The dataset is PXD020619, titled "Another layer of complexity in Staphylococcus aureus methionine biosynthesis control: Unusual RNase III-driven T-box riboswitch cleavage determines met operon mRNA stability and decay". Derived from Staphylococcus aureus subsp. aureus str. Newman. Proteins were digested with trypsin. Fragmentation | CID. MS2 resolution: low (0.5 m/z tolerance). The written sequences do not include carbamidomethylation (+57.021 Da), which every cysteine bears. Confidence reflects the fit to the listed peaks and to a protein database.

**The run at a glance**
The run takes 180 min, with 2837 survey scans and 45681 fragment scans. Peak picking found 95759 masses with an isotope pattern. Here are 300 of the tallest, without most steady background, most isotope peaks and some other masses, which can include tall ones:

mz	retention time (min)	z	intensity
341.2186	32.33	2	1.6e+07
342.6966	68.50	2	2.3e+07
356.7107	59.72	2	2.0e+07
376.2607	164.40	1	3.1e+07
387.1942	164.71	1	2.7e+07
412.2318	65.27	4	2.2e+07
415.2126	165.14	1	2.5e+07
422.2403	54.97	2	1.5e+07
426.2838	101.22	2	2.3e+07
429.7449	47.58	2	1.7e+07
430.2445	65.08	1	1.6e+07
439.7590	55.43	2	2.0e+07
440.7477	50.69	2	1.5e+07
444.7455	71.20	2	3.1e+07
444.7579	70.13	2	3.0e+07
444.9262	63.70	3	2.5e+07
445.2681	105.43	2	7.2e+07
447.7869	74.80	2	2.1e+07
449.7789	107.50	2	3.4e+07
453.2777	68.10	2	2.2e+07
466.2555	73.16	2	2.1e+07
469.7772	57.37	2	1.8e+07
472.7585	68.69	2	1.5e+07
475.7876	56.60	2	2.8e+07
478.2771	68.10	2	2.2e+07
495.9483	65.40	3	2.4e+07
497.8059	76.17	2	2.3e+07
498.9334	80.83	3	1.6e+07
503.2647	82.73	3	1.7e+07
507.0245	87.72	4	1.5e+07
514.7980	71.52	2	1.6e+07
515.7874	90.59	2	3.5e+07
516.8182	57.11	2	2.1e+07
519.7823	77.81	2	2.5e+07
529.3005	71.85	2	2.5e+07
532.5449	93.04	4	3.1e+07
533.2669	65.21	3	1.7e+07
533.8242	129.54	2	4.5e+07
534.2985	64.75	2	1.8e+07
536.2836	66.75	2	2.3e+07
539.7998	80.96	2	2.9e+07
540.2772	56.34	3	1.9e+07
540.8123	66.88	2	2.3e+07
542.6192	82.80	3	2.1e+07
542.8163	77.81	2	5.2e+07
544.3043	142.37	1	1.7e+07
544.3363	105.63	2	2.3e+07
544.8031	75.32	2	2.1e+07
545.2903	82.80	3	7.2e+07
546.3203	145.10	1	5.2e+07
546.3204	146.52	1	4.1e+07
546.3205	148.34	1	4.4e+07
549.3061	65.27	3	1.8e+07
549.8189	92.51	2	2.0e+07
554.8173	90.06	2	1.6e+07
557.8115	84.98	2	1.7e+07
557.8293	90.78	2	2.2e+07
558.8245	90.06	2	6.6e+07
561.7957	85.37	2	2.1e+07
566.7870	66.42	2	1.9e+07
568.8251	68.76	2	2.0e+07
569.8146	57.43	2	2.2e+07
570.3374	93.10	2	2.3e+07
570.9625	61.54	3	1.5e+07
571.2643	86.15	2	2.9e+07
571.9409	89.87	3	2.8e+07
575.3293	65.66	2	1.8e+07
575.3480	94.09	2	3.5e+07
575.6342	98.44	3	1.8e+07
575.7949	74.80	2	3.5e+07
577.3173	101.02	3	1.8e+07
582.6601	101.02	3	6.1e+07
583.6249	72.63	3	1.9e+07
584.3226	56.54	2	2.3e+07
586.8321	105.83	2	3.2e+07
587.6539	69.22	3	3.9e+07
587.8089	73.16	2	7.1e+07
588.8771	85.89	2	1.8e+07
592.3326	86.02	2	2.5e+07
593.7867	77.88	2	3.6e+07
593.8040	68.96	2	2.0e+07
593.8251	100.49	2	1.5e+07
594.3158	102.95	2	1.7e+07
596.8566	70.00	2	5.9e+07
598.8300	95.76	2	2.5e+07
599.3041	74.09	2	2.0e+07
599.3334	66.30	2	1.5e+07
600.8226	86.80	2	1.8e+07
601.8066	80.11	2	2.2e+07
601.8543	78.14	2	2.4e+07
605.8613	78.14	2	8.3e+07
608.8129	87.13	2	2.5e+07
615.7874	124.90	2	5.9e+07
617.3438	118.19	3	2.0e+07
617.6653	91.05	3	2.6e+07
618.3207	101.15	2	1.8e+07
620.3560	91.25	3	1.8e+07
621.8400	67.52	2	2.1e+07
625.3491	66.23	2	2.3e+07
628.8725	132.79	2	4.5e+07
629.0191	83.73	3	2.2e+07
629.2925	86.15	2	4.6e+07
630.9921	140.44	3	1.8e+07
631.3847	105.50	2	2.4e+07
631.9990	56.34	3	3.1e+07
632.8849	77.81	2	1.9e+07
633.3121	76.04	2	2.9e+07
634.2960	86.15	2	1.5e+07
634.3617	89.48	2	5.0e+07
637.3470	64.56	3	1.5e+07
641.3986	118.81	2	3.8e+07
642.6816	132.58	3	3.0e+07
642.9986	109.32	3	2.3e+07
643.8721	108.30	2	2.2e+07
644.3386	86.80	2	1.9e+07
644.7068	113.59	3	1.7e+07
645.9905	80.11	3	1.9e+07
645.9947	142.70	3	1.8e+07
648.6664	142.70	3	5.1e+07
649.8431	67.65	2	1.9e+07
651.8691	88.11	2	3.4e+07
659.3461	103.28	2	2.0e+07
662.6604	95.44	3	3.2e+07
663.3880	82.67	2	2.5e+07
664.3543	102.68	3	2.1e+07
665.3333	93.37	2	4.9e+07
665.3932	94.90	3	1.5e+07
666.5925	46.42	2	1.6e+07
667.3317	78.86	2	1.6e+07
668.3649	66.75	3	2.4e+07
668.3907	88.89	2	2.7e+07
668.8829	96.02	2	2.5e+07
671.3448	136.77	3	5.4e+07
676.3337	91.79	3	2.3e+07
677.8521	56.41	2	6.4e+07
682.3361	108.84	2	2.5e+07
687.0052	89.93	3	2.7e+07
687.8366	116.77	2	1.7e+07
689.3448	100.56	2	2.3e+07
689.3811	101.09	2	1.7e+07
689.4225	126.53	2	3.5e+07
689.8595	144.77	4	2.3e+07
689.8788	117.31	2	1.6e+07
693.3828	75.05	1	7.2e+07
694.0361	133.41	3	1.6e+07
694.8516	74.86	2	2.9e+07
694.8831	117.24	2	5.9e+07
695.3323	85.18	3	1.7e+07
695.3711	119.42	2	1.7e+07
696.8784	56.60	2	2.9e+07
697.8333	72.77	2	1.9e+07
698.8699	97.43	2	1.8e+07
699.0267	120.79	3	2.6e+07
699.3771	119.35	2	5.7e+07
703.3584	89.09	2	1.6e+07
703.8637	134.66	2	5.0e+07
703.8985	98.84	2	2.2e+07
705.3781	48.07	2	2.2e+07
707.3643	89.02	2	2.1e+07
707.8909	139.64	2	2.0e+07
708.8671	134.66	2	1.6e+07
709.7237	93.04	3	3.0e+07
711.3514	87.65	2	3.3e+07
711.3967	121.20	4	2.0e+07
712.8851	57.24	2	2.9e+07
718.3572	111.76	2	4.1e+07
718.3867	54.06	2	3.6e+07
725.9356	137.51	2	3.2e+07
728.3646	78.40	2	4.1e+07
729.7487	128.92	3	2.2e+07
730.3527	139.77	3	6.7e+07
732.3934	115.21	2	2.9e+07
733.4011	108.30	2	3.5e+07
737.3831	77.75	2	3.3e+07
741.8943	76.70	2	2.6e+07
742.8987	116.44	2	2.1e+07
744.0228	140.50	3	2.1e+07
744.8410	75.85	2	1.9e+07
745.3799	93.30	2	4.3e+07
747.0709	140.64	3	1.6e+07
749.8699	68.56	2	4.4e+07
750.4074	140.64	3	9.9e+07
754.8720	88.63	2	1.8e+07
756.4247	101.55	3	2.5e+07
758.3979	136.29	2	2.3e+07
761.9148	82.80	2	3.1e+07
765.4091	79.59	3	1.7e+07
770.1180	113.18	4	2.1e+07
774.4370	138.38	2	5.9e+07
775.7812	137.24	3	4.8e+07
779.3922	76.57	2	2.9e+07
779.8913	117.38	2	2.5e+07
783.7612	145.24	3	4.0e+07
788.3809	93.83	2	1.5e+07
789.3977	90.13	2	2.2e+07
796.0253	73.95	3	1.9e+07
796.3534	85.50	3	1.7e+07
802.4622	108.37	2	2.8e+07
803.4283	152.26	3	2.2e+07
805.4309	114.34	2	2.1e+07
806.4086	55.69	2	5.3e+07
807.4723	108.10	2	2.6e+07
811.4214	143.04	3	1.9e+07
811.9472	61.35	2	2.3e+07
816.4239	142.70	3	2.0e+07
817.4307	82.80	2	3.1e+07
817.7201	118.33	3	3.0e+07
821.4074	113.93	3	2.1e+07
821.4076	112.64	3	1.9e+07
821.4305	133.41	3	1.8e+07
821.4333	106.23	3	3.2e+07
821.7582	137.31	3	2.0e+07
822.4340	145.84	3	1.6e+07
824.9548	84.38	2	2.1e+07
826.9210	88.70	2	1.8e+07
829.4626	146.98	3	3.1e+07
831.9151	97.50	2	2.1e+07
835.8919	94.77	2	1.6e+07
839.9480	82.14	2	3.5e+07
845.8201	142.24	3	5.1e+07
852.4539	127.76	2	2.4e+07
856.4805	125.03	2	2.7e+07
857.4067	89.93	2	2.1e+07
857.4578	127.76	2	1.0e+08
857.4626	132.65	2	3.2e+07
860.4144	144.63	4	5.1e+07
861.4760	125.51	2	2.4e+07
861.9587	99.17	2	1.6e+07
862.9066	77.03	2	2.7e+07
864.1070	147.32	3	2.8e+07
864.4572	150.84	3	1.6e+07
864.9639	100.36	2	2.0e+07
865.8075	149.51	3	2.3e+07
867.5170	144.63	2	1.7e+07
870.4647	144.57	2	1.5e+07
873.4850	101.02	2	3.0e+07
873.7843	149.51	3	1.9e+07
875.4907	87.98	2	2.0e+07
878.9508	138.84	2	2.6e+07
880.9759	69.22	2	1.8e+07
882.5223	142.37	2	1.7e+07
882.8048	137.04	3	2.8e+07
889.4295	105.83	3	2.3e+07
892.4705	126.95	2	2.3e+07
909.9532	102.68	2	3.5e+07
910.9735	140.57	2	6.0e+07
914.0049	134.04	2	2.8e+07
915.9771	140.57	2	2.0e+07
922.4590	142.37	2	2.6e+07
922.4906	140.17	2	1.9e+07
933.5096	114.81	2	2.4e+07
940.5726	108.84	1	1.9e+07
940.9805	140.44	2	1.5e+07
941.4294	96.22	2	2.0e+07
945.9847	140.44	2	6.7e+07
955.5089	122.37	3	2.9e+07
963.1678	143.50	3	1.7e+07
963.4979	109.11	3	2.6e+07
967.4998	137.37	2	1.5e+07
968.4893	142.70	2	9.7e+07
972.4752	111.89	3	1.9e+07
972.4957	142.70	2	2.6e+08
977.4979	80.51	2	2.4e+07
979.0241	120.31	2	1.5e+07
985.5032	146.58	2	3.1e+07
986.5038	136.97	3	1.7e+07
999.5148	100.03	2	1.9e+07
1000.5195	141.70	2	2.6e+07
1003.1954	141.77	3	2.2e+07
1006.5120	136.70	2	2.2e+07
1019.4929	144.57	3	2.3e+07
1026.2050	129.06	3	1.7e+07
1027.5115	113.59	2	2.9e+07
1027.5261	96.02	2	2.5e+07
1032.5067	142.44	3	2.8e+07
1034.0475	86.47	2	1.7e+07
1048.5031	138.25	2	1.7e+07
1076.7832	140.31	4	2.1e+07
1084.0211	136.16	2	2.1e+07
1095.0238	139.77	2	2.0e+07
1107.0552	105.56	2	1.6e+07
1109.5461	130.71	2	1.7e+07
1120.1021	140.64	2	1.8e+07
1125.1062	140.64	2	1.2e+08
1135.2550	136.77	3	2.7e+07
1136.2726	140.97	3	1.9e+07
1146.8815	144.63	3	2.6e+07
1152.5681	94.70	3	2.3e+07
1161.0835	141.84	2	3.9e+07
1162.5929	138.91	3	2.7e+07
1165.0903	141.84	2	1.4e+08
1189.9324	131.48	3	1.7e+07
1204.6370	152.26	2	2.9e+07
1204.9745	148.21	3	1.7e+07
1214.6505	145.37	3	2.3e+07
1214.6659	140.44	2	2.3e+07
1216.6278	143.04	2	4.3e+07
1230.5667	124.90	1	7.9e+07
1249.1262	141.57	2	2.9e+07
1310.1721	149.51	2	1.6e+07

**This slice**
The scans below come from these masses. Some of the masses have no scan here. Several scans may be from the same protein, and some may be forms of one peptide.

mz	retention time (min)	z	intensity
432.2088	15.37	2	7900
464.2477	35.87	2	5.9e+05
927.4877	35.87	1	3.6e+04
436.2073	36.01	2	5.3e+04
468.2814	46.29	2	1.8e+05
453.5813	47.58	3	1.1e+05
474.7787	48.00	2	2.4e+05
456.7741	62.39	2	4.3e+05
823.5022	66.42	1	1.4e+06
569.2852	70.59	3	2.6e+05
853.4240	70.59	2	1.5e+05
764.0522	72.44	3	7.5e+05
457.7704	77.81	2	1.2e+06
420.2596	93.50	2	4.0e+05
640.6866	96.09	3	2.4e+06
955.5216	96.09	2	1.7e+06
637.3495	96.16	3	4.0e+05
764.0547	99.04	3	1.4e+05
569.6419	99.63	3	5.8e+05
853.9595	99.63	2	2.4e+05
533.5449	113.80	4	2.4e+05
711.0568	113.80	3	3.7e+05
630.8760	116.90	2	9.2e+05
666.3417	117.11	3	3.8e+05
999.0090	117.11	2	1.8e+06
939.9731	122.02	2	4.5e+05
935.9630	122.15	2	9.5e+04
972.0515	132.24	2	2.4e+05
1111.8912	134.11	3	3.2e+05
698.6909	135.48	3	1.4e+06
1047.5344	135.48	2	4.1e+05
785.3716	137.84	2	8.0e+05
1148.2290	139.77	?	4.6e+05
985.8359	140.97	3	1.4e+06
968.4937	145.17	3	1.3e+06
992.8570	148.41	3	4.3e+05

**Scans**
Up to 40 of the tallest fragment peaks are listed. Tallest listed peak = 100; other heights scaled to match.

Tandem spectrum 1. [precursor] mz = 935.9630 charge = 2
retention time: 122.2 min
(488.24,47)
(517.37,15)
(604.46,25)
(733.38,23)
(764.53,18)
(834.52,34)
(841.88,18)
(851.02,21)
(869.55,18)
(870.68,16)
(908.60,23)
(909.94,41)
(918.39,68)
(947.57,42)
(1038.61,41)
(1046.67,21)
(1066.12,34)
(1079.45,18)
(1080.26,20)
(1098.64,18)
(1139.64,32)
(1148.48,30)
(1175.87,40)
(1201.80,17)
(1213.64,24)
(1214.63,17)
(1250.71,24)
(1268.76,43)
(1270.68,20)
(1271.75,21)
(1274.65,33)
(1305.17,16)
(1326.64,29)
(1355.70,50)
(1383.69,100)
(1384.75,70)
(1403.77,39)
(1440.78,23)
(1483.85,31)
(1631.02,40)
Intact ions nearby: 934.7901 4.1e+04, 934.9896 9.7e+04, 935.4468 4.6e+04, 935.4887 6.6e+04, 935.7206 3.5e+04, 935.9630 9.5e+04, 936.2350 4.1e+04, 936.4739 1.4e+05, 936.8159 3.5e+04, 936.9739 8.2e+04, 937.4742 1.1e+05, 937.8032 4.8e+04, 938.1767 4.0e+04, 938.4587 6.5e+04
Suggested sequence: FNVAILDNGYYLPEDK (90%)
Annotation:
- 488.24: y(4)+
- 517.37: a(5)+
- 764.53: y(6)+
- 869.55: b(8)-H2O+
- 1098.64: y(9)+
- 1213.64: y(10)+
- 1214.63: y(10)+ iso1
- 1270.68: b(11)+
- 1326.64: y(11)+
- 1383.69: b(12)+
- 1384.75: b(12)+ iso1

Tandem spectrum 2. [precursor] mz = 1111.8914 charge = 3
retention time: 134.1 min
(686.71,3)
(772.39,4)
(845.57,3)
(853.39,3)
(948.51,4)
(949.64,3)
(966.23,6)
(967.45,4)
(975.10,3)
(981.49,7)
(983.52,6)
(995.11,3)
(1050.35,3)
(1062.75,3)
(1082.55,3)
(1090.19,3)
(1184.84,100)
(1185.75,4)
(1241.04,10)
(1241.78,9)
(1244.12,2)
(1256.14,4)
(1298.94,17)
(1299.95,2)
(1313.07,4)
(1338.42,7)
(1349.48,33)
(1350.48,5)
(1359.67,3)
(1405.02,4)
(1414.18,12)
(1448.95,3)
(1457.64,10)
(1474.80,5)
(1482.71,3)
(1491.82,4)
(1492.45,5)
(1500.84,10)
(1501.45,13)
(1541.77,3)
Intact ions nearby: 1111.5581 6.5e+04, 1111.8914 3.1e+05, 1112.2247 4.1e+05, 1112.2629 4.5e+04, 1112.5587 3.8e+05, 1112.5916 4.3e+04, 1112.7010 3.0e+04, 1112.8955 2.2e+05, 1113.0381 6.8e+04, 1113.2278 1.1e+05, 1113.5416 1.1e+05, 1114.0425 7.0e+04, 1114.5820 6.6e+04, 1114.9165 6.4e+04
Suggested sequence: AYVSSETDIPFYAEAFGIR(+10.01)EENVVPTGVPR(+10.01) (99%)
Annotation:
- 845.57: y(15)++
- 853.39: b(8)+
- 1062.75: y(19)++
- 1184.84: y(21)++
- 1241.04: y(22)++
- 1298.94: y(23)++
- 1349.48: y(24)++
- 1414.18: y(25)++
- 1457.64: y(26)++
- 1500.84: y(27)++

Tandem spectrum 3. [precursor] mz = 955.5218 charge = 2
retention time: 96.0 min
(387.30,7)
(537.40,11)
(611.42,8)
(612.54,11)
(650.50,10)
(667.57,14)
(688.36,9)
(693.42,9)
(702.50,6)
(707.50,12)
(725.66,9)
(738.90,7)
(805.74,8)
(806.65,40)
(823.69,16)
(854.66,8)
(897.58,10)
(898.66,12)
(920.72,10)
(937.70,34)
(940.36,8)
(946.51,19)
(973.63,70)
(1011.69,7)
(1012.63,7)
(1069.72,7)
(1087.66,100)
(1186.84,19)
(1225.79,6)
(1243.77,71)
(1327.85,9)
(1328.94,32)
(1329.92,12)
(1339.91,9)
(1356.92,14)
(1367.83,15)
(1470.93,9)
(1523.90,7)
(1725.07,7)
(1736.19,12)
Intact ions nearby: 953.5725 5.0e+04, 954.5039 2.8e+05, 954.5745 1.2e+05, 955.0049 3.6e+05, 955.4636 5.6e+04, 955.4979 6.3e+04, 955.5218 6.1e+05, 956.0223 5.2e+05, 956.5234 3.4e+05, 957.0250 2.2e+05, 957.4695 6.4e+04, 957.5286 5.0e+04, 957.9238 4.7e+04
Suggested sequence: AIIAANLGVNPTSDGEVIR (99%)
Annotation:
- 387.30: y(3)+
- 537.40: b(6)-NH3+
- 650.50: b(7)-NH3+
- 667.57: b(7)+
- 688.36: y(6)+
- 707.50: b(8)-NH3+
- 805.74: b(9)-H2O+
- 806.65: b(9)-NH3+
- 823.69: b(9)+
- 854.66: y(17)-H2O++
- 937.70: b(10)+
- 946.51: precursor-H2O++
- 973.63: y(9)+
- 1069.72: y(10)-H2O+
- 1087.66: y(10)+
- 1186.84: y(11)+
- 1225.79: y(12)-H2O+
- 1243.77: y(12)+
- 1339.91: y(13)-NH3+
- 1356.92: y(13)+
- 1470.93: y(14)+
- 1736.19: b(18)+

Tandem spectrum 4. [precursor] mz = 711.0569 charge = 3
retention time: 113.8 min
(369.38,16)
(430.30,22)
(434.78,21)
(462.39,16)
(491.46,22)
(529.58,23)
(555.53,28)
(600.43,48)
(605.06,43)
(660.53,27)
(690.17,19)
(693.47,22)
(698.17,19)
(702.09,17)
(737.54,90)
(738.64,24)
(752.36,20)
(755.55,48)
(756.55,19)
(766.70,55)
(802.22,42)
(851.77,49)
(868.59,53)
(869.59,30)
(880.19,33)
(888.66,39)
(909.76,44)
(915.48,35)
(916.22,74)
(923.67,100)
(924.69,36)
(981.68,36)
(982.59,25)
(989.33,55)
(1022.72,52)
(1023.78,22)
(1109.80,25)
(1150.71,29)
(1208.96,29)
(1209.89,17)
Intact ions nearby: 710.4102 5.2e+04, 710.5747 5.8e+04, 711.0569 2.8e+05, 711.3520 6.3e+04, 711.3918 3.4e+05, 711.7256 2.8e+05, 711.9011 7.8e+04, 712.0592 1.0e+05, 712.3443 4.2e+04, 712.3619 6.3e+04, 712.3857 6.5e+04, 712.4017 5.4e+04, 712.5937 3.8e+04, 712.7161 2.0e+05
Suggested sequence: FR(+10.01)PSQEIIQVWHAVGAFK(+8.01) (99%)
Annotation:
- 369.38: y(7)++ or b(6)-H2O++
- 430.30: y(4)+
- 434.78: b(7)++
- 462.39: y(8)++
- 491.46: b(8)++
- 529.58: y(5)+
- 555.53: b(9)++
- 600.43: y(6)+
- 605.06: b(10)++
- 698.17: b(11)++
- 737.54: y(7)+
- 738.64: y(7)+ iso1
- 755.55: b(6)+
- 756.55: b(6)+ iso1
- 766.70: b(12)++
- 802.22: b(13)++
- 851.77: b(14)++
- 868.59: b(7)+
- 869.59: b(7)+ iso1
- 880.19: b(15)++
- 909.76: y(16)++
- 915.48: b(16)++
- 923.67: y(8)+
- 924.69: y(8)+ iso1
- 981.68: b(8)+
- 982.59: b(8)+ iso1
- 989.33: b(17)++
- 1022.72: y(9)+
- 1023.78: y(9)+ iso1
- 1109.80: b(9)+
- 1150.71: y(10)+

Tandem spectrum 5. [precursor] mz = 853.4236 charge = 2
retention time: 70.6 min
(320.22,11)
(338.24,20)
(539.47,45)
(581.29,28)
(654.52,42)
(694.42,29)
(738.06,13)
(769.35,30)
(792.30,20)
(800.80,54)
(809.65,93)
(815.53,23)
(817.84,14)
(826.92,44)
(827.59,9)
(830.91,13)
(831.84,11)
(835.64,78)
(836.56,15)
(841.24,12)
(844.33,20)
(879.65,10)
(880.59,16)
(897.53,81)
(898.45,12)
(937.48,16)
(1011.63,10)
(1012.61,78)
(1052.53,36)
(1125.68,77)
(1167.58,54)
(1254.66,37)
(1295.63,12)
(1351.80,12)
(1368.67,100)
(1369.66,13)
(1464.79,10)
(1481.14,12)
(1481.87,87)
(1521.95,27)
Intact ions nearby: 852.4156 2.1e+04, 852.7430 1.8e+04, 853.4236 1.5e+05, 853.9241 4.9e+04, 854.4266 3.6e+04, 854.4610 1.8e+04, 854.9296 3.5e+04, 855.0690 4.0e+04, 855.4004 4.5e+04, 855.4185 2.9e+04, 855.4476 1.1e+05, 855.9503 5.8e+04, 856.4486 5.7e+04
Suggested sequence: SHLNELDQDDQLIR(+10.01) (99%)
Annotation:
- 320.22: b(3)-H2O+
- 338.24: b(3)+
- 539.47: y(4)+
- 581.29: b(5)+
- 654.52: y(5)+
- 694.42: b(6)+
- 769.35: y(6)+
- 844.33: precursor-H2O++
- 880.59: y(7)-NH3+
- 897.53: y(7)+
- 898.45: y(7)+ iso1
- 937.48: b(8)+
- 1012.61: y(8)+
- 1052.53: b(9)+
- 1125.68: y(9)+
- 1167.58: b(10)+
- 1254.66: y(10)+
- 1295.63: b(11)+
- 1351.80: y(11)-NH3+
- 1368.67: y(11)+
- 1369.66: y(11)+ iso1
- 1464.79: y(12)-NH3+
- 1481.87: y(12)+

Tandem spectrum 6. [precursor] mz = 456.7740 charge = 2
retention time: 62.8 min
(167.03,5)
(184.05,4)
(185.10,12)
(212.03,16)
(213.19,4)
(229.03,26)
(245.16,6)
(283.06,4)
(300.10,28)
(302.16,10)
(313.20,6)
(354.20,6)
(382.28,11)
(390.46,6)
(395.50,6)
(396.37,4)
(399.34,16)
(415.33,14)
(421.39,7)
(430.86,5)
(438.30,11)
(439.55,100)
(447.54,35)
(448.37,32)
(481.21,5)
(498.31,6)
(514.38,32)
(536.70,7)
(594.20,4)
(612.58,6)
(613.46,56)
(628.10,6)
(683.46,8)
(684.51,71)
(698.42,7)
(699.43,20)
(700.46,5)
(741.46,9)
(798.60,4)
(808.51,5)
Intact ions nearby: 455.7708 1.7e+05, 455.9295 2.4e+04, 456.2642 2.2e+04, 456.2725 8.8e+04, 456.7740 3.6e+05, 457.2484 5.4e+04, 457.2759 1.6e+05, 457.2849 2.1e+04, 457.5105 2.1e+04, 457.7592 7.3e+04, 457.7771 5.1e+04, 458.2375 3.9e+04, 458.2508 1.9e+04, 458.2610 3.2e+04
Suggested sequence: NNAVVLFK(+8.01) (99%)
Annotation:
- 212.03: b(2)-NH3+
- 229.03: b(2)+
- 283.06: b(3)-NH3+
- 300.10: b(3)+
- 302.16: y(2)+
- 382.28: b(4)-NH3+
- 399.34: b(4)+
- 415.33: y(3)+
- 447.54: precursor-H2O++
- 481.21: b(5)-NH3+
- 498.31: b(5)+
- 514.38: y(4)+
- 613.46: y(5)+
- 684.51: y(6)+
- 741.46: b(7)-NH3+
- 798.60: y(7)+

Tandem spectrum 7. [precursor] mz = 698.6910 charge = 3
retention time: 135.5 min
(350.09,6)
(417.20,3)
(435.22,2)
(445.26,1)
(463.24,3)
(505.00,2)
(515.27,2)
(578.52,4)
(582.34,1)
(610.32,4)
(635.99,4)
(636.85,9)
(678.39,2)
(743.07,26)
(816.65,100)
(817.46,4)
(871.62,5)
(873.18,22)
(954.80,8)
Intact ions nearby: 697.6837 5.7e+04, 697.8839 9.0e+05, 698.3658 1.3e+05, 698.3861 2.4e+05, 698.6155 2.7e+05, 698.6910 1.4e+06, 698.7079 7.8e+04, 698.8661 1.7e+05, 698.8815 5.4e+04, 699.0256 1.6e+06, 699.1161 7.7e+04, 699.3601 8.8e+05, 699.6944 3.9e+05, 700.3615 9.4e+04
Suggested sequence: ADYIFVDDFHPLIYTVR(+10.01) (99%)
Annotation:
- 350.09: b(3)+
- 463.24: b(4)+
- 578.52: y(9)++
- 610.32: b(5)+
- 635.99: y(10)++
- 636.85: y(15)+++
- 743.07: y(12)++
- 816.65: y(13)++
- 871.62: y(7)+
- 873.18: y(14)++
- 954.80: y(15)++

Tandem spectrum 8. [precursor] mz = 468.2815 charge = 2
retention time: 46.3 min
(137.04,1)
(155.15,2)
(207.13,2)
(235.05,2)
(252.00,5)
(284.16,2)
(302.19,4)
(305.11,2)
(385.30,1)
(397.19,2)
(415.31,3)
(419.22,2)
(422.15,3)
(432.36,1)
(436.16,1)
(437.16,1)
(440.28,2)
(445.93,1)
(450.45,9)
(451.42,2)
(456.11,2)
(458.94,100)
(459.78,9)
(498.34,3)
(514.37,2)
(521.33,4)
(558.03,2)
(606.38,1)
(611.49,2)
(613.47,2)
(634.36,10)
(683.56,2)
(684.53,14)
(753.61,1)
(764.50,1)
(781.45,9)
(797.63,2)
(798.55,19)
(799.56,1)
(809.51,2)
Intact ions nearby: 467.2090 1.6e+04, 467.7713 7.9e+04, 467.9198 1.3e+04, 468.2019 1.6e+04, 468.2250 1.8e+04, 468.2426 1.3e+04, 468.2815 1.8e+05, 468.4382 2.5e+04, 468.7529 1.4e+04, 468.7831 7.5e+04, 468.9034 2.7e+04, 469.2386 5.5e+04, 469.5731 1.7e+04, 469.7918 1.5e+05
Suggested sequence: HNAVVLFK(+8.01) (99%)
Annotation:
- 235.05: b(2)-NH3+
- 252.00: b(2)+
- 302.19: y(2)+
- 415.31: y(3)+
- 422.15: b(4)+
- 458.94: precursor-H2O++
- 521.33: b(5)+
- 613.47: y(5)+
- 634.36: b(6)+
- 684.53: y(6)+
- 781.45: b(7)+
- 798.55: y(7)+
- 799.56: y(7)+ iso1

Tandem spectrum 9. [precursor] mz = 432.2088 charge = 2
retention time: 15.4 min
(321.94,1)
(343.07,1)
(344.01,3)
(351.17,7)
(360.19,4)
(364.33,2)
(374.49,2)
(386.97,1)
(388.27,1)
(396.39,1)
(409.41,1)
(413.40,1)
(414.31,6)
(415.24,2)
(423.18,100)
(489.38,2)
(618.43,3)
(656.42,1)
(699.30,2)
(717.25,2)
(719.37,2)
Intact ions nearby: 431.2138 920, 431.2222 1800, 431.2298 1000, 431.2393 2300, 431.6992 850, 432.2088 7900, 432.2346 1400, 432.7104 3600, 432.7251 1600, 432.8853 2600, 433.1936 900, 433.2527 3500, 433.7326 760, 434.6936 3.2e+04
Suggested sequence: SGTEDVQK (99%)
Annotation:
- 360.19: y(6)++
- 423.18: precursor-H2O++
- 618.43: y(5)+
- 719.37: y(6)+

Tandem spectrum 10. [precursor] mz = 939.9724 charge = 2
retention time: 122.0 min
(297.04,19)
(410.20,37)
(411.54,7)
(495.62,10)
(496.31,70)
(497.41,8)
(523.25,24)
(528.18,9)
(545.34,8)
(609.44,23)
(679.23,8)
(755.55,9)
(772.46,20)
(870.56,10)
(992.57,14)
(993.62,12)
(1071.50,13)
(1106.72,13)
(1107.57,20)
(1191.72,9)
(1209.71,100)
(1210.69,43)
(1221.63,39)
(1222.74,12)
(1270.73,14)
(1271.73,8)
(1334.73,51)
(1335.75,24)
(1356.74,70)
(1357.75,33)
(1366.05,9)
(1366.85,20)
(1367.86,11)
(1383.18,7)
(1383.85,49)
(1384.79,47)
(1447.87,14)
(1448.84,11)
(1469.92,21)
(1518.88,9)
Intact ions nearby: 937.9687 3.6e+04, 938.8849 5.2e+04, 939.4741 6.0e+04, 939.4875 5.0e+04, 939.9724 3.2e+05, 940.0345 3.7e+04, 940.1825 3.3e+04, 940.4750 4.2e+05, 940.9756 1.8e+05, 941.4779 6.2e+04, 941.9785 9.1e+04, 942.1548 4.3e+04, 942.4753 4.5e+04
Against scan 1, the neutral mass is about 8.02 Da heavier. Recurring here: scan 1's b(11)+ and b(12)+. Shifted by that mass: that scan's y(4)+ to 496.31, y(6)+ to 772.46, y(9)+ to 1106.72, y(10)+ to 1221.63, y(11)+ to 1334.73.
Suggested sequence: FNVAILDNGYYLPEDK(+8.01) (99%)
Annotation:
- 496.31: y(4)+
- 497.41: y(4)+ iso1
- 545.34: b(5)+
- 609.44: y(5)+
- 755.55: b(7)-H2O+ or y(6)-NH3+
- 772.46: y(6)+
- 870.56: b(8)-NH3+
- 992.57: y(8)+
- 1106.72: y(9)+
- 1107.57: b(10)+
- 1221.63: y(10)+
- 1222.74: y(10)+ iso1
- 1270.73: b(11)+
- 1271.73: b(11)+ iso1
- 1334.73: y(11)+
- 1335.75: y(11)+ iso1
- 1366.85: b(12)-NH3+
- 1367.86: b(12)-NH3+ iso1
- 1383.85: b(12)+
- 1384.79: b(12)+ iso1
- 1447.87: y(12)+
- 1448.84: y(12)+ iso1
- 1518.88: y(13)+

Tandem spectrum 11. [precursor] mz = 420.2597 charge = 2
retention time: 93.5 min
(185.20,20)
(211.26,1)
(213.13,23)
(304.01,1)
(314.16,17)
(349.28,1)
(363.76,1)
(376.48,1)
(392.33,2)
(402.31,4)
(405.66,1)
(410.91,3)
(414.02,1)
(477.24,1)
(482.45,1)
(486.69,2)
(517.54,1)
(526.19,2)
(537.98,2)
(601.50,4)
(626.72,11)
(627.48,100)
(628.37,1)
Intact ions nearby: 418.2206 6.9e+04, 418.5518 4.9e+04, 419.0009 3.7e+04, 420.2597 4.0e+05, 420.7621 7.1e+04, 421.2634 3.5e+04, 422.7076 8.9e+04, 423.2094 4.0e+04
Suggested sequence: no confident match

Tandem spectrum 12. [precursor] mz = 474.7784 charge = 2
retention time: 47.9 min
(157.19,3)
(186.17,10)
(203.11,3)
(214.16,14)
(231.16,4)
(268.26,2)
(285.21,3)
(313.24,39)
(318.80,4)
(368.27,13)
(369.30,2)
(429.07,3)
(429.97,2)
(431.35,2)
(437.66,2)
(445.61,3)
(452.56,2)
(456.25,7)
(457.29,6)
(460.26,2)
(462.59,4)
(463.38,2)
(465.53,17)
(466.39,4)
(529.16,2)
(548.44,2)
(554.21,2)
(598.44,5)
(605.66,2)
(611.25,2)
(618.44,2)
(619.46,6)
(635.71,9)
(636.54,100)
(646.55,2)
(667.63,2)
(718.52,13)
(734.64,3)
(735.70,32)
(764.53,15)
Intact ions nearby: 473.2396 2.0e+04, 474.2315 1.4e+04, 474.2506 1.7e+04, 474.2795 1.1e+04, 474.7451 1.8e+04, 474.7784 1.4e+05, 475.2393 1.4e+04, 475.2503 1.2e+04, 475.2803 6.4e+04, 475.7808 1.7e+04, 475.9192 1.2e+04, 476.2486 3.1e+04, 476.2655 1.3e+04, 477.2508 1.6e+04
Suggested sequence: NVVPTGVPR(+10.01) (95%)
Annotation:
- 186.17: a(2)+
- 214.16: b(2)+
- 285.21: a(3)+
- 313.24: b(3)+
- 318.80: y(6)++
- 368.27: y(7)++
- 465.53: precursor-H2O++
- 618.44: y(6)-H2O+
- 619.46: y(6)-NH3+
- 636.54: y(6)+
- 718.52: y(7)-NH3+
- 735.70: y(7)+
- 764.53: b(8)+

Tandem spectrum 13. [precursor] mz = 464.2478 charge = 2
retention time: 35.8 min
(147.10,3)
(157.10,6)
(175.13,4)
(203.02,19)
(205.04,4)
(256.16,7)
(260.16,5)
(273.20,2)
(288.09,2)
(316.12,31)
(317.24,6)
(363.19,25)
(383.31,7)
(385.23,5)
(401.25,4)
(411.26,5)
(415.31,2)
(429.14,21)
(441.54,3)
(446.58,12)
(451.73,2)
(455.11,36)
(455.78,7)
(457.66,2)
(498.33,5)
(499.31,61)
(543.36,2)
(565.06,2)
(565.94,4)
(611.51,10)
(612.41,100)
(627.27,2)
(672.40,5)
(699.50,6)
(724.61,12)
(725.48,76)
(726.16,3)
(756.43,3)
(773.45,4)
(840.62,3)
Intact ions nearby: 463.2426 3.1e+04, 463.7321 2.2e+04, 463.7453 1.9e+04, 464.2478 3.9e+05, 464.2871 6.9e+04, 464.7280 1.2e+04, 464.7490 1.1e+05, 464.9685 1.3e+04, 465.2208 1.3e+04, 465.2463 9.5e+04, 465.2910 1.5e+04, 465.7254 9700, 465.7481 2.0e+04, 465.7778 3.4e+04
Suggested sequence: SDIINETK(+8.01) (99%)
Annotation:
- 175.13: a(2)+
- 203.02: b(2)+
- 256.16: y(2)+
- 288.09: a(3)+
- 316.12: b(3)+
- 363.19: y(6)++
- 385.23: y(3)+
- 401.25: a(4)+
- 411.26: b(4)-H2O+
- 429.14: b(4)+
- 455.11: precursor-H2O++
- 499.31: y(4)+
- 543.36: b(5)+
- 612.41: y(5)+
- 672.40: b(6)+
- 725.48: y(6)+
- 756.43: b(7)-NH3+
- 773.45: b(7)+

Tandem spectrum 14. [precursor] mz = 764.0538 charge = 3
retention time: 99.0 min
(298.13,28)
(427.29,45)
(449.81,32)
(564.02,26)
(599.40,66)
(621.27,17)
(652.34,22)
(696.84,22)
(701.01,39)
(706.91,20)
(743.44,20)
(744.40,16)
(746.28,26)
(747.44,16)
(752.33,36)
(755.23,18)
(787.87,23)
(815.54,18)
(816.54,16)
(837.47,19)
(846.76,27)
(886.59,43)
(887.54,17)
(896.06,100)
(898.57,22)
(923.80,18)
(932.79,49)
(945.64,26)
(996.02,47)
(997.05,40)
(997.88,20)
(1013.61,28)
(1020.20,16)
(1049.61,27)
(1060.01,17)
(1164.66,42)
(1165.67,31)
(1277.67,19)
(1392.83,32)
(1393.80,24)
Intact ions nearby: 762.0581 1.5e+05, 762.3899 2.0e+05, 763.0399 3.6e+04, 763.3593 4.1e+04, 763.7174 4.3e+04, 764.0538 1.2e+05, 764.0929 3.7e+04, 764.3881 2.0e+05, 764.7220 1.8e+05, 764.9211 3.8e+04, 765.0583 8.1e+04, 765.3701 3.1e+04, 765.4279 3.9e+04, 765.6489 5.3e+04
Suggested sequence: R(+10.01)PQIFYAYDLDK(+8.01)YGDELR(+10.01) (99%)
Annotation:
- 427.29: y(3)+
- 449.81: y(7)++
- 564.02: y(9)++
- 599.40: y(5)+
- 621.27: y(10)++
- 652.34: b(5)+
- 696.84: b(11)++
- 815.54: b(6)+
- 837.47: b(13)-H2O++
- 846.76: b(13)++
- 886.59: b(7)+
- 887.54: b(7)+ iso1
- 898.57: y(7)+
- 923.80: b(15)-H2O++
- 932.79: b(15)++
- 1013.61: y(8)+
- 1049.61: b(8)+
- 1164.66: b(9)+
- 1165.67: b(9)+ iso1
- 1277.67: b(10)+
- 1392.83: b(11)+
- 1393.80: b(11)+ iso1

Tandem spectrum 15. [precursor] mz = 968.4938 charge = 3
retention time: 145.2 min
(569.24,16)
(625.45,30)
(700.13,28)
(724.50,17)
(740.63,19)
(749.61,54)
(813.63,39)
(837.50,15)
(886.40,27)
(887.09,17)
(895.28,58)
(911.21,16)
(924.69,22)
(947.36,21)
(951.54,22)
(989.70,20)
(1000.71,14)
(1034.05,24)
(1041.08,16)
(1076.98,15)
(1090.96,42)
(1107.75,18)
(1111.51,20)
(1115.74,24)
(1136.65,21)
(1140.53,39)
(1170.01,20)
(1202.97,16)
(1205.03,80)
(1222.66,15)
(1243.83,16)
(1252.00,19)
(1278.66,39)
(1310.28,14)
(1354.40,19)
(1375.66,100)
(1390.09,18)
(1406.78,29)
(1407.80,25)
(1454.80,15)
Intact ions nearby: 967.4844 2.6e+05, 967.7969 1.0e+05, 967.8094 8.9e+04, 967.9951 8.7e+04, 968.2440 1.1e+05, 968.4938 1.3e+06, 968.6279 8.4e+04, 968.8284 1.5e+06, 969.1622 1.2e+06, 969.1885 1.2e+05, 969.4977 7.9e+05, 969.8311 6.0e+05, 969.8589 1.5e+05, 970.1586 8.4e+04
Suggested sequence: HLPAQFTETEMLVQYDYLVEDLLK(+8.01) (90%)
Annotation:
- 625.45: y(5)+
- 700.13: b(12)++
- 724.50: y(6)+
- 740.63: b(13)-H2O++
- 749.61: b(13)++
- 813.63: b(14)++
- 837.50: y(7)+
- 895.28: b(15)++
- 924.69: b(8)+
- 1000.71: y(8)+
- 1034.05: b(17)++
- 1090.96: b(18)++
- 1115.74: y(9)+
- 1136.65: b(10)-H2O+
- 1140.53: b(19)++
- 1205.03: b(20)++
- 1278.66: y(10)+ or y(21)++
- 1375.66: b(23)++
- 1406.78: y(11)+
- 1407.80: y(11)+ iso1

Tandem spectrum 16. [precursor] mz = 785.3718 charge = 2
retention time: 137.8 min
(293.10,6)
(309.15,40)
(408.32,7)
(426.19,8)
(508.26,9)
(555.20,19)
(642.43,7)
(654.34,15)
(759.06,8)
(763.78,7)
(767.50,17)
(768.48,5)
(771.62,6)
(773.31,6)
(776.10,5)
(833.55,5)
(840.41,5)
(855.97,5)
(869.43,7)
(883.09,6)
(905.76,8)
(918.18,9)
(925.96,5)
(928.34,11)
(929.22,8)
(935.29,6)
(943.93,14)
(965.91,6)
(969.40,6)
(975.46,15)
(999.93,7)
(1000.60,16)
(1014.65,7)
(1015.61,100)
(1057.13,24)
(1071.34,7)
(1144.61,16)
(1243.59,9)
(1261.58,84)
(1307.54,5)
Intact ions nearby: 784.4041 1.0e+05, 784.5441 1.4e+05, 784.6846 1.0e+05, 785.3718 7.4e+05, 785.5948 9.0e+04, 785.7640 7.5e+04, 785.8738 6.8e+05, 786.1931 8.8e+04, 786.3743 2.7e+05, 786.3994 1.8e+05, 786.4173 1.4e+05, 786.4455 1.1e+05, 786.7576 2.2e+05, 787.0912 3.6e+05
Suggested sequence: DFYEPFESFVPGK(+8.01) (99%)
Annotation:
- 309.15: y(3)+
- 408.32: y(4)+
- 426.19: b(3)+
- 508.26: y(9)++
- 555.20: b(4)+
- 642.43: y(6)+
- 654.34: y(11)++
- 928.34: b(7)+
- 929.22: b(7)+ iso1
- 1015.61: y(9)+
- 1144.61: y(10)+
- 1243.59: b(10)-H2O+
- 1261.58: b(10)+
- 1307.54: y(11)+

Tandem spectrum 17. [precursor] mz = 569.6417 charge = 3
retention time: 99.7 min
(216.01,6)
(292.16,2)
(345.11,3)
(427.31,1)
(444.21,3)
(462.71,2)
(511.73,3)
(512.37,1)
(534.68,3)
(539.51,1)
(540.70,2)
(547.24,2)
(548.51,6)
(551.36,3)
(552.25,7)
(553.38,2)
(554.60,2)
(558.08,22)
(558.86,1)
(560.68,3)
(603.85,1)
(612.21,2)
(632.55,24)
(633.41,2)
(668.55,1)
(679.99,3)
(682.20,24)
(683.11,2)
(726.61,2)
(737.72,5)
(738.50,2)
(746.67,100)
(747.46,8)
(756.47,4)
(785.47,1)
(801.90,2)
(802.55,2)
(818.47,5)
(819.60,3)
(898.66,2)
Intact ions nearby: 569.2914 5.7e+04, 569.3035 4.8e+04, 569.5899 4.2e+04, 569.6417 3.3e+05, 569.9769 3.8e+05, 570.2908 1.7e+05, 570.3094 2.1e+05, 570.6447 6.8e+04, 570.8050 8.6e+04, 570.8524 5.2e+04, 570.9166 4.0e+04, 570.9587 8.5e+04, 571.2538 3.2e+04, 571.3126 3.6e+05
Suggested sequence: SQEVIQVWHAVGAFK(+8.01) (99%)
Annotation:
- 216.01: b(2)+
- 345.11: b(3)+
- 444.21: b(4)+
- 511.73: y(9)++
- 632.55: y(11)++
- 682.20: y(12)++
- 746.67: y(13)++

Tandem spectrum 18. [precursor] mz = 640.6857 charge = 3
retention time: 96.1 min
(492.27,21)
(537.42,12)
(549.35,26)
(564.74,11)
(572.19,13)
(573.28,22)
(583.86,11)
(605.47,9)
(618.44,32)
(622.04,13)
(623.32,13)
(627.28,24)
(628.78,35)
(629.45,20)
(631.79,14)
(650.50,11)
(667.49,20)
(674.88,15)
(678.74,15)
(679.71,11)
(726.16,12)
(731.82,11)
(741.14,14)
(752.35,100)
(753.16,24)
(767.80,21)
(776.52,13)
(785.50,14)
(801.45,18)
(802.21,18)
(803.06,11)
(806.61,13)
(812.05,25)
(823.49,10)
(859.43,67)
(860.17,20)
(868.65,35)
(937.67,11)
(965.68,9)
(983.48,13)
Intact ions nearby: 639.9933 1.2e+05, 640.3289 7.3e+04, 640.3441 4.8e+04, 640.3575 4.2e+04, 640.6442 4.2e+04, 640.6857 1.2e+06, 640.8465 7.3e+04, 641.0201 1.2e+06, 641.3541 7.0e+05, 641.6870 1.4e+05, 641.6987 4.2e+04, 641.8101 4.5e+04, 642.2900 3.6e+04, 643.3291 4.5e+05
Compared with scan 3, this peptide measures about 10.01 Da heavier. Recurring here: that scan's b(7)+, b(9)+ and b(10)+. Shifted by that mass: scan 3's y(9)+ to 983.48.
Suggested sequence: AIIAANLGVNPTSDGEVIR(+10.01) (90%)
Annotation:
- 492.27: y(9)++
- 549.35: y(10)++
- 618.44: y(12)-H2O++
- 667.49: b(7)+
- 741.14: y(14)++
- 776.52: y(15)++
- 785.50: y(7)+
- 812.05: y(16)++ or b(17)++
- 823.49: b(9)+
- 859.43: b(18)-H2O++ or y(17)-H2O++
- 868.65: y(17)++ or b(18)++
- 937.67: b(10)+
- 983.48: y(9)+

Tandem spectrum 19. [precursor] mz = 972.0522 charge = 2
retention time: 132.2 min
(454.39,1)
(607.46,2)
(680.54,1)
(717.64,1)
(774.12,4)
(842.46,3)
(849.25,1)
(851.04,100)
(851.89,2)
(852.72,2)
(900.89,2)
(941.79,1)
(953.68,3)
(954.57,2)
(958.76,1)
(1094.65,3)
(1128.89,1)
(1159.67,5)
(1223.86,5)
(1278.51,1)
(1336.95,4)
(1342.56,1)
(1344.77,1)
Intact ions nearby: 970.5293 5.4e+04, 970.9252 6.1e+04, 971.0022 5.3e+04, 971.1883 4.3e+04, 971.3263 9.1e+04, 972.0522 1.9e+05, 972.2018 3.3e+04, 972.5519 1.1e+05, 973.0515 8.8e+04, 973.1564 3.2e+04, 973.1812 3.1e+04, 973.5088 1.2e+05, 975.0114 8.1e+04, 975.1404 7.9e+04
Suggested sequence: ELPGPIIENQTALIDALK(+8.01) (90%)
Annotation:
- 454.39: y(4)+
- 680.54: y(6)+
- 774.12: y(14)++
- 851.04: y(16)++
- 1094.65: y(10)+
- 1223.86: y(11)+
- 1336.95: y(12)+

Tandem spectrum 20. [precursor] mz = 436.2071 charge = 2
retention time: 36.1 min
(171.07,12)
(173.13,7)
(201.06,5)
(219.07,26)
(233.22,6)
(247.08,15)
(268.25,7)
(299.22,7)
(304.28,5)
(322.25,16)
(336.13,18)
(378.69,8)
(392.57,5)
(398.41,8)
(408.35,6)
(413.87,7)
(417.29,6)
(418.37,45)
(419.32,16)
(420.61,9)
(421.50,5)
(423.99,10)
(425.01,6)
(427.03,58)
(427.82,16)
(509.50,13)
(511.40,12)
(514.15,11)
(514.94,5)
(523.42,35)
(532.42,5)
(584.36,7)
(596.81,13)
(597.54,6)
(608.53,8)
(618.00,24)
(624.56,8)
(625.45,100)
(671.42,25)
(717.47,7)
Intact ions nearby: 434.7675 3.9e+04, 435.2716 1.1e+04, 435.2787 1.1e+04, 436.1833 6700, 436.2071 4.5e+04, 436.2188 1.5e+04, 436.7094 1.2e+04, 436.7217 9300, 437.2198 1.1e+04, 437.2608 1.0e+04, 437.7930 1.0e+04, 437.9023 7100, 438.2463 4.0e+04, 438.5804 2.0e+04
Suggested sequence: DMNDQLK(+8.01) (99%)
Annotation:
- 219.07: a(2)+
- 247.08: b(2)+
- 268.25: y(2)+
- 378.69: y(6)++
- 427.03: precursor-H2O++
- 511.40: y(4)+
- 608.53: y(5)-NH3+
- 625.45: y(5)+
- 717.47: b(6)+

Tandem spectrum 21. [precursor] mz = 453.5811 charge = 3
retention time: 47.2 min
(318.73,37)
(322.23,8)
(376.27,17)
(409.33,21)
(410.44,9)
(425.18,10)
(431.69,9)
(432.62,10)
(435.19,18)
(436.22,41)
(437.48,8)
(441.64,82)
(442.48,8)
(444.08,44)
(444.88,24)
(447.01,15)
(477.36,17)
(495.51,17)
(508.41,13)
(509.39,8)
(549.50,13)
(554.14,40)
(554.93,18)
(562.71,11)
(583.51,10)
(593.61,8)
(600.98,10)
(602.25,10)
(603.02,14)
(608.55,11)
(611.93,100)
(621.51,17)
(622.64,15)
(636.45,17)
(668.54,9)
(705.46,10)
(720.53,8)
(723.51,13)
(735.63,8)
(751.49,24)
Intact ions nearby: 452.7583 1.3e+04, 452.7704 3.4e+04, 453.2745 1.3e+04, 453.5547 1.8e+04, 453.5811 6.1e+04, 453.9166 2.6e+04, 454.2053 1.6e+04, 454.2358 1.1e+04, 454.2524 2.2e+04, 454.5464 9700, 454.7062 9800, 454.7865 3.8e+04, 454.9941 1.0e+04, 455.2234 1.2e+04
Suggested sequence: K(+8.01)GGPFIDSLNHR(+10.01) (99%)
Annotation:
- 318.73: y(5)++
- 322.23: y(2)+
- 376.27: y(6)++
- 436.22: y(3)+
- 477.36: b(5)-H2O+
- 495.51: b(5)+
- 549.50: y(4)+
- 583.51: y(10)++
- 608.55: b(6)+
- 611.93: y(11)++
- 636.45: y(5)+
- 723.51: b(7)+
- 751.49: y(6)+

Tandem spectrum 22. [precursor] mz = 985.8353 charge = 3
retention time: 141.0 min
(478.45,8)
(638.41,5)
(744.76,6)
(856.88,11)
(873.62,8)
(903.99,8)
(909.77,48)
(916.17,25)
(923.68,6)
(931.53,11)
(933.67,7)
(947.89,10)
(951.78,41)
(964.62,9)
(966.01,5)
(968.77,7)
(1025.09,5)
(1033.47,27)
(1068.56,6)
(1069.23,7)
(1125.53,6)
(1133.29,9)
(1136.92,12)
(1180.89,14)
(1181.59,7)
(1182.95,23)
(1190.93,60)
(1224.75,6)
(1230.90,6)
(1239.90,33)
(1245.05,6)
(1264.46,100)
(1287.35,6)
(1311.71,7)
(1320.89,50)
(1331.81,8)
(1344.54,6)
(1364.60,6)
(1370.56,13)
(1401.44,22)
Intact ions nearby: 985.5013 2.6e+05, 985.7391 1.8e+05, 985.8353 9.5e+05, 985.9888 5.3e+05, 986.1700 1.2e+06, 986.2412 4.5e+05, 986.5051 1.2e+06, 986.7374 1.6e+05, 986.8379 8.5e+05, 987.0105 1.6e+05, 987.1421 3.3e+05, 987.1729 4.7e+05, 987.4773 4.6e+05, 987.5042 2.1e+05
Suggested sequence: TDVLFDEAYATQIK(+8.01)QEMEDELPIIK(+8.01) (99%)
Annotation:
- 478.45: y(4)+
- 744.76: y(12)++
- 856.88: y(14)-H2O++ or y(14)-NH3++
- 916.17: y(15)++
- 951.78: y(16)++
- 964.62: y(8)+
- 1033.47: y(17)++
- 1068.56: y(18)++
- 1125.53: b(10)+
- 1133.29: y(19)++
- 1181.59: y(20)-H2O++
- 1182.95: b(20)++
- 1190.93: y(20)++
- 1224.75: y(10)+
- 1239.90: b(21)++
- 1264.46: y(21)++
- 1311.71: y(22)-H2O++
- 1320.89: y(22)++
- 1344.54: b(23)++
- 1370.56: y(23)++
- 1401.44: b(24)++

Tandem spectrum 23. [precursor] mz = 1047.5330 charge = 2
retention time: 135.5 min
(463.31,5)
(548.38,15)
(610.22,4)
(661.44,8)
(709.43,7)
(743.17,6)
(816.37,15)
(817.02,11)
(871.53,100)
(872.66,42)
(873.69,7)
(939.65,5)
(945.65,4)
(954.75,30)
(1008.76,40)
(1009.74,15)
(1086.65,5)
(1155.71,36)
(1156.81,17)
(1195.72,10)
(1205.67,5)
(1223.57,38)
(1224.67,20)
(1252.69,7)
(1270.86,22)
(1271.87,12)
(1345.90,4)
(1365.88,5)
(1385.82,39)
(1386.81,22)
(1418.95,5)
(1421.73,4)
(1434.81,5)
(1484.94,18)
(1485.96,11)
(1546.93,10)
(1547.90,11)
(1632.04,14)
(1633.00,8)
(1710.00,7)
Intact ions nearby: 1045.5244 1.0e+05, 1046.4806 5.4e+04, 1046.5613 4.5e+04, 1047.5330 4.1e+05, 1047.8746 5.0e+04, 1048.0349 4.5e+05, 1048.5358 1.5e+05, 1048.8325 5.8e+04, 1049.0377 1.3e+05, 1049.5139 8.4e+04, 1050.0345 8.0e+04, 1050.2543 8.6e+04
The same neutral mass as scan 7, in a different charge state and at about the same time. Shared peaks include that scan's b(4)+, b(5)+, y(7)+, y(12)++, y(13)++ and y(15)++.
Suggested sequence: ADYIFVDDFHPLIYTVR(+10.01) (99%)
Annotation:
- 463.31: b(4)+
- 548.38: y(4)+
- 610.22: b(5)+
- 661.44: y(5)+
- 709.43: b(6)+
- 743.17: y(12)++
- 816.37: y(13)++
- 871.53: y(7)+
- 872.66: y(7)+ iso1
- 939.65: b(8)+
- 945.65: y(15)-H2O++
- 954.75: y(15)++
- 1008.76: y(8)+
- 1009.74: y(8)+ iso1
- 1086.65: b(9)+
- 1155.71: y(9)+
- 1156.81: y(9)+ iso1
- 1195.72: a(10)+
- 1205.67: b(10)-H2O+
- 1223.57: b(10)+
- 1224.67: b(10)+ iso1
- 1252.69: y(10)-H2O+
- 1270.86: y(10)+
- 1271.87: y(10)+ iso1
- 1385.82: y(11)+
- 1386.81: y(11)+ iso1
- 1484.94: y(12)+
- 1485.96: y(12)+ iso1
- 1546.93: b(13)+
- 1547.90: b(13)+ iso1
- 1632.04: y(13)+
- 1633.00: y(13)+ iso1
- 1710.00: b(14)+

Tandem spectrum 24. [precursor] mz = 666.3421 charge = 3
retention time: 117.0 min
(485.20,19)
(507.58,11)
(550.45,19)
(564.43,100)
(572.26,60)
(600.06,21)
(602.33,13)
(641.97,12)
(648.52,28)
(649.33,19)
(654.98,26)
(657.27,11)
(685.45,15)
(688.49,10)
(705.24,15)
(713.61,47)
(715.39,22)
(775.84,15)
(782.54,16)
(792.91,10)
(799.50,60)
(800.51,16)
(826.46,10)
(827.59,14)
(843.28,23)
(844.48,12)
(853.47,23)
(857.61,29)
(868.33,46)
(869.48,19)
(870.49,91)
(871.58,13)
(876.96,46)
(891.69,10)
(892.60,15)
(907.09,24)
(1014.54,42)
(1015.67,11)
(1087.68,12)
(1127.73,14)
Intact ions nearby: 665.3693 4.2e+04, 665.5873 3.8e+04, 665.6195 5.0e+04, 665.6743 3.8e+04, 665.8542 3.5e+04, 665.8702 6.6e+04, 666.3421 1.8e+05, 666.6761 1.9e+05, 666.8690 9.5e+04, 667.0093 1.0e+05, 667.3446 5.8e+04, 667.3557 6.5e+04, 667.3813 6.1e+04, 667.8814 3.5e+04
Suggested sequence: MIVEEIQGNIANLSNSEK(+8.01) (99%)
Annotation:
- 485.20: y(4)+
- 564.43: b(10)++
- 572.26: y(5)+
- 600.06: b(11)++
- 602.33: b(5)+
- 641.97: y(12)++
- 657.27: b(12)++
- 685.45: y(6)+
- 713.61: b(13)++
- 715.39: b(6)+
- 799.50: y(7)+
- 800.51: y(7)+ iso1
- 826.46: b(7)-NH3+
- 827.59: y(15)++
- 843.28: b(7)+
- 853.47: y(8)-NH3+
- 857.61: b(16)++
- 870.49: y(8)+
- 871.58: y(8)+ iso1
- 876.96: y(16)++
- 1014.54: b(9)+
- 1015.67: b(9)+ iso1
- 1127.73: b(10)+

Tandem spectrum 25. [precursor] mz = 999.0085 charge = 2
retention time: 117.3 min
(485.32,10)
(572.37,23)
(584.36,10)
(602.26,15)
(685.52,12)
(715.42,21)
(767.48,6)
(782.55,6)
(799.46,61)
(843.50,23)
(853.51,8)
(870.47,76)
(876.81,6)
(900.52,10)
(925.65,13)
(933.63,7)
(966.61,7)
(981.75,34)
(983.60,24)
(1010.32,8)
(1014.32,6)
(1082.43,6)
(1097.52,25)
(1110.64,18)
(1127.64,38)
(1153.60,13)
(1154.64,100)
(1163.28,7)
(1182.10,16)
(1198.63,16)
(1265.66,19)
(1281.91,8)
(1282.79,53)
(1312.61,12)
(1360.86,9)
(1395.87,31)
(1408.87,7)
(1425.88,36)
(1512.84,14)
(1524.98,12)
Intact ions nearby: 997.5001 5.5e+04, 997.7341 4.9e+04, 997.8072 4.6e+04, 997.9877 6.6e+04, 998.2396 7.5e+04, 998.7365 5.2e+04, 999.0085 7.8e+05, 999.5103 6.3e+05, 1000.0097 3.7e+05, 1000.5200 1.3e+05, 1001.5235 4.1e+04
The same neutral mass as scan 24, at another charge and at about the same time. The peaks in common include that scan's b(6)+, b(7)+, b(10)+, y(4)+, y(5)+, y(6)+, y(7)+ and y(8)+.
Suggested sequence: MIVEEIQGNIANLSNSEK(+8.01) (99%)
Annotation:
- 485.32: y(4)+
- 572.37: y(5)+
- 584.36: b(5)-H2O+
- 602.26: b(5)+
- 685.52: y(6)+
- 715.42: b(6)+
- 782.55: y(7)-NH3+
- 799.46: y(7)+
- 843.50: b(7)+
- 853.51: y(8)-NH3+
- 870.47: y(8)+
- 900.52: b(8)+
- 933.63: y(17)++
- 966.61: y(9)-NH3+
- 983.60: y(9)+
- 1097.52: y(10)+
- 1110.64: b(10)-NH3+
- 1127.64: b(10)+
- 1154.64: y(11)+
- 1198.63: b(11)+
- 1265.66: y(12)-NH3+
- 1282.79: y(12)+
- 1312.61: b(12)+
- 1395.87: y(13)+
- 1408.87: b(13)-NH3+
- 1425.88: b(13)+
- 1512.84: b(14)+
- 1524.98: y(14)+

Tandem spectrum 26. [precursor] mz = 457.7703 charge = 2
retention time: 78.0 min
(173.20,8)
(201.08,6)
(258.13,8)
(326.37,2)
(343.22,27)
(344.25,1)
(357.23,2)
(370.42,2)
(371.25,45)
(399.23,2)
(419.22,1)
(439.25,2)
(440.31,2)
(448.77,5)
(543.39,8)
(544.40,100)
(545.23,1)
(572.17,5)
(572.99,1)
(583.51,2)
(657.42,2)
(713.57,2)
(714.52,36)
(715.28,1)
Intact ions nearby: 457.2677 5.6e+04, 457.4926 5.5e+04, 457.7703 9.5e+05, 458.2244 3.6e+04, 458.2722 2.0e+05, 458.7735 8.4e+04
Suggested sequence: SLGIPYVR(+10.01) (70%); else none of these (30%)
Annotation:
- 173.20: a(2)+
- 201.08: b(2)+
- 258.13: b(3)+
- 343.22: a(4)+
- 371.25: b(4)+
- 448.77: precursor-H2O++
- 544.40: y(4)+
- 545.23: y(4)+ iso1
- 714.52: y(6)+

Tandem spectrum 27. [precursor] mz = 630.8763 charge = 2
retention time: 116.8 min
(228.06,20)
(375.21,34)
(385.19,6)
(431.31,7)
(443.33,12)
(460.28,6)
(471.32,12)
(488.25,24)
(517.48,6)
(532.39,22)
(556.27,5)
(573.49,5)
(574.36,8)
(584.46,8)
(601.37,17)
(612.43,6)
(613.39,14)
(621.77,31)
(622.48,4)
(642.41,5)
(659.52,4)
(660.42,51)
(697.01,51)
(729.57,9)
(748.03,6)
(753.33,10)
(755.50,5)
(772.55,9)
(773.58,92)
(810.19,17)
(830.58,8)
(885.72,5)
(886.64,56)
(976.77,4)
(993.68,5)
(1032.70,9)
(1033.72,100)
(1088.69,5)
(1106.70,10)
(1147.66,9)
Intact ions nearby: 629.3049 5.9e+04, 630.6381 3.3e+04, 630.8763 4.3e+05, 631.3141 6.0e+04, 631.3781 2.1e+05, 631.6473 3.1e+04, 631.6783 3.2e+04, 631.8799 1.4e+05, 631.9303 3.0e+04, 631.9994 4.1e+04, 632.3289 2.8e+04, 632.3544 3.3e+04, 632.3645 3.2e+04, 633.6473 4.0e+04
Suggested sequence: INFLLQTYLK(+8.01) (99%)
Annotation:
- 228.06: b(2)+
- 375.21: b(3)+
- 431.31: y(3)+
- 460.28: a(4)+
- 471.32: b(4)-NH3+
- 488.25: b(4)+
- 517.48: y(8)++
- 532.39: y(4)+
- 573.49: a(5)+
- 574.36: y(9)++
- 584.46: b(5)-NH3+
- 601.37: b(5)+
- 621.77: precursor-H2O++
- 642.41: y(5)-H2O+
- 660.42: y(5)+
- 729.57: b(6)+
- 755.50: y(6)-H2O+
- 773.58: y(6)+
- 830.58: b(7)+
- 886.64: y(7)+
- 993.68: b(8)+
- 1033.72: y(8)+
- 1088.69: b(9)-H2O+
- 1106.70: b(9)+
- 1147.66: y(9)+

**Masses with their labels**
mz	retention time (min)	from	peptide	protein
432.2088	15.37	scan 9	SGTEDVQK	frr
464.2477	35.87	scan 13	SDIINETK(+8.01)	frr
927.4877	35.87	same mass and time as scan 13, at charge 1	SDIINETK(+8.01)	frr
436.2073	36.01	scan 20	DMNDQLK(+8.01)	frr
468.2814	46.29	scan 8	HNAVVLFK(+8.01)	a variant or close relative of Uncharacterized protein (A0A0H3K6H8)
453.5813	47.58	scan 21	K(+8.01)GGPFIDSLNHR(+10.01)	Uncharacterized protein (A0A0H3K6H8)
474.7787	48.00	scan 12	NVVPTGVPR(+10.01)	Uncharacterized protein (A0A0H3K6H8)
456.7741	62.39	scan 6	NNAVVLFK(+8.01)	Uncharacterized protein (A0A0H3K6H8)
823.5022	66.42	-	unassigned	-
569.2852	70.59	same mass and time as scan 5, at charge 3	SHLNELDQDDQLIR(+10.01)	Uncharacterized protein (A0A0H3K928)
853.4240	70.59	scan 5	SHLNELDQDDQLIR(+10.01)	Uncharacterized protein (A0A0H3K928)
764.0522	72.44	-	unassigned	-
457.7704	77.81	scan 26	SLGIPYVR(+10.01) (uncertain)	ureE, if the peptide is right
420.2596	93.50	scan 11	unassigned	-
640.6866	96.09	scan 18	AIIAANLGVNPTSDGEVIR(+10.01)	frr
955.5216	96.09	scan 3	AIIAANLGVNPTSDGEVIR	frr
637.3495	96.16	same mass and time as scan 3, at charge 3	AIIAANLGVNPTSDGEVIR	frr
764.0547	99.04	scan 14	R(+10.01)PQIFYAYDLDK(+8.01)YGDELR(+10.01)	Uncharacterized protein (A0A0H3K6J0)
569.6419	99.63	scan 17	SQEVIQVWHAVGAFK(+8.01)	Uncharacterized protein (A0A0H3K6H8)
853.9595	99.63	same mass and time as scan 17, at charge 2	SQEVIQVWHAVGAFK(+8.01)	Uncharacterized protein (A0A0H3K6H8)
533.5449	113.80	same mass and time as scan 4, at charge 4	FR(+10.01)PSQEIIQVWHAVGAFK(+8.01)	a variant or close relative of Uncharacterized protein (A0A0H3K6H8)
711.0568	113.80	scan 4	FR(+10.01)PSQEIIQVWHAVGAFK(+8.01)	a variant or close relative of Uncharacterized protein (A0A0H3K6H8)
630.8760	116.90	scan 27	INFLLQTYLK(+8.01)	Uncharacterized protein (A0A0H3K6H8)
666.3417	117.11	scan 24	MIVEEIQGNIANLSNSEK(+8.01)	ureE
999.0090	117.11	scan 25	MIVEEIQGNIANLSNSEK(+8.01)	ureE
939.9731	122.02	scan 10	FNVAILDNGYYLPEDK(+8.01)	Uncharacterized protein (A0A0H3K6H8)
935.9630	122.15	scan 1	FNVAILDNGYYLPEDK	Uncharacterized protein (A0A0H3K6H8)
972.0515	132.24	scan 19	ELPGPIIENQTALIDALK(+8.01)	Uncharacterized protein (A0A0H3K6J0)
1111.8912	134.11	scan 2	AYVSSETDIPFYAEAFGIR(+10.01)EENVVPTGVPR(+10.01)	a variant or close relative of Uncharacterized protein (A0A0H3K6H8)
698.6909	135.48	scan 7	ADYIFVDDFHPLIYTVR(+10.01)	Uncharacterized protein (A0A0H3K6H8)
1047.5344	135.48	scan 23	ADYIFVDDFHPLIYTVR(+10.01)	Uncharacterized protein (A0A0H3K6H8)
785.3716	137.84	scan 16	DFYEPFESFVPGK(+8.01)	a variant or close relative of Uncharacterized protein (A0A0H3K6H8)
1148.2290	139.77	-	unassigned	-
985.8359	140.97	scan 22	TDVLFDEAYATQIK(+8.01)QEMEDELPIIK(+8.01)	Uncharacterized protein (A0A0H3K6H8)
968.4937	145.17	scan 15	HLPAQFTETEMLVQYDYLVEDLLK(+8.01)	ureE
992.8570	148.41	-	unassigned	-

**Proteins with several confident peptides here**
- Scans 1, 2, 4, 6, 7, 8, 10, 12, 16, 17, 21, 22, 23 and 27: 12 peptides of Uncharacterized protein (NWMN_0191, A0A0H3K6H8) or of its close relatives.
- Scans 3, 9, 13, 18 and 20: 4 peptides of Ribosome-recycling factor (frr, A6QGF9). These scans cover residues 2-9, 80-98, 133-139 and 154-161 of its 184 residues.
- Scans 14 and 19: 2 peptides of Uncharacterized protein (NWMN_0188, A0A0H3K6J0). These scans cover residues 308-325 and 334-351 of its 389 residues.
- Scans 15, 24 and 25: 2 peptides of Urease accessory protein UreE (ureE, A6QJD1). These scans cover residues 1-18 and 102-125 of its 150 residues. Scan 26 may belong here too.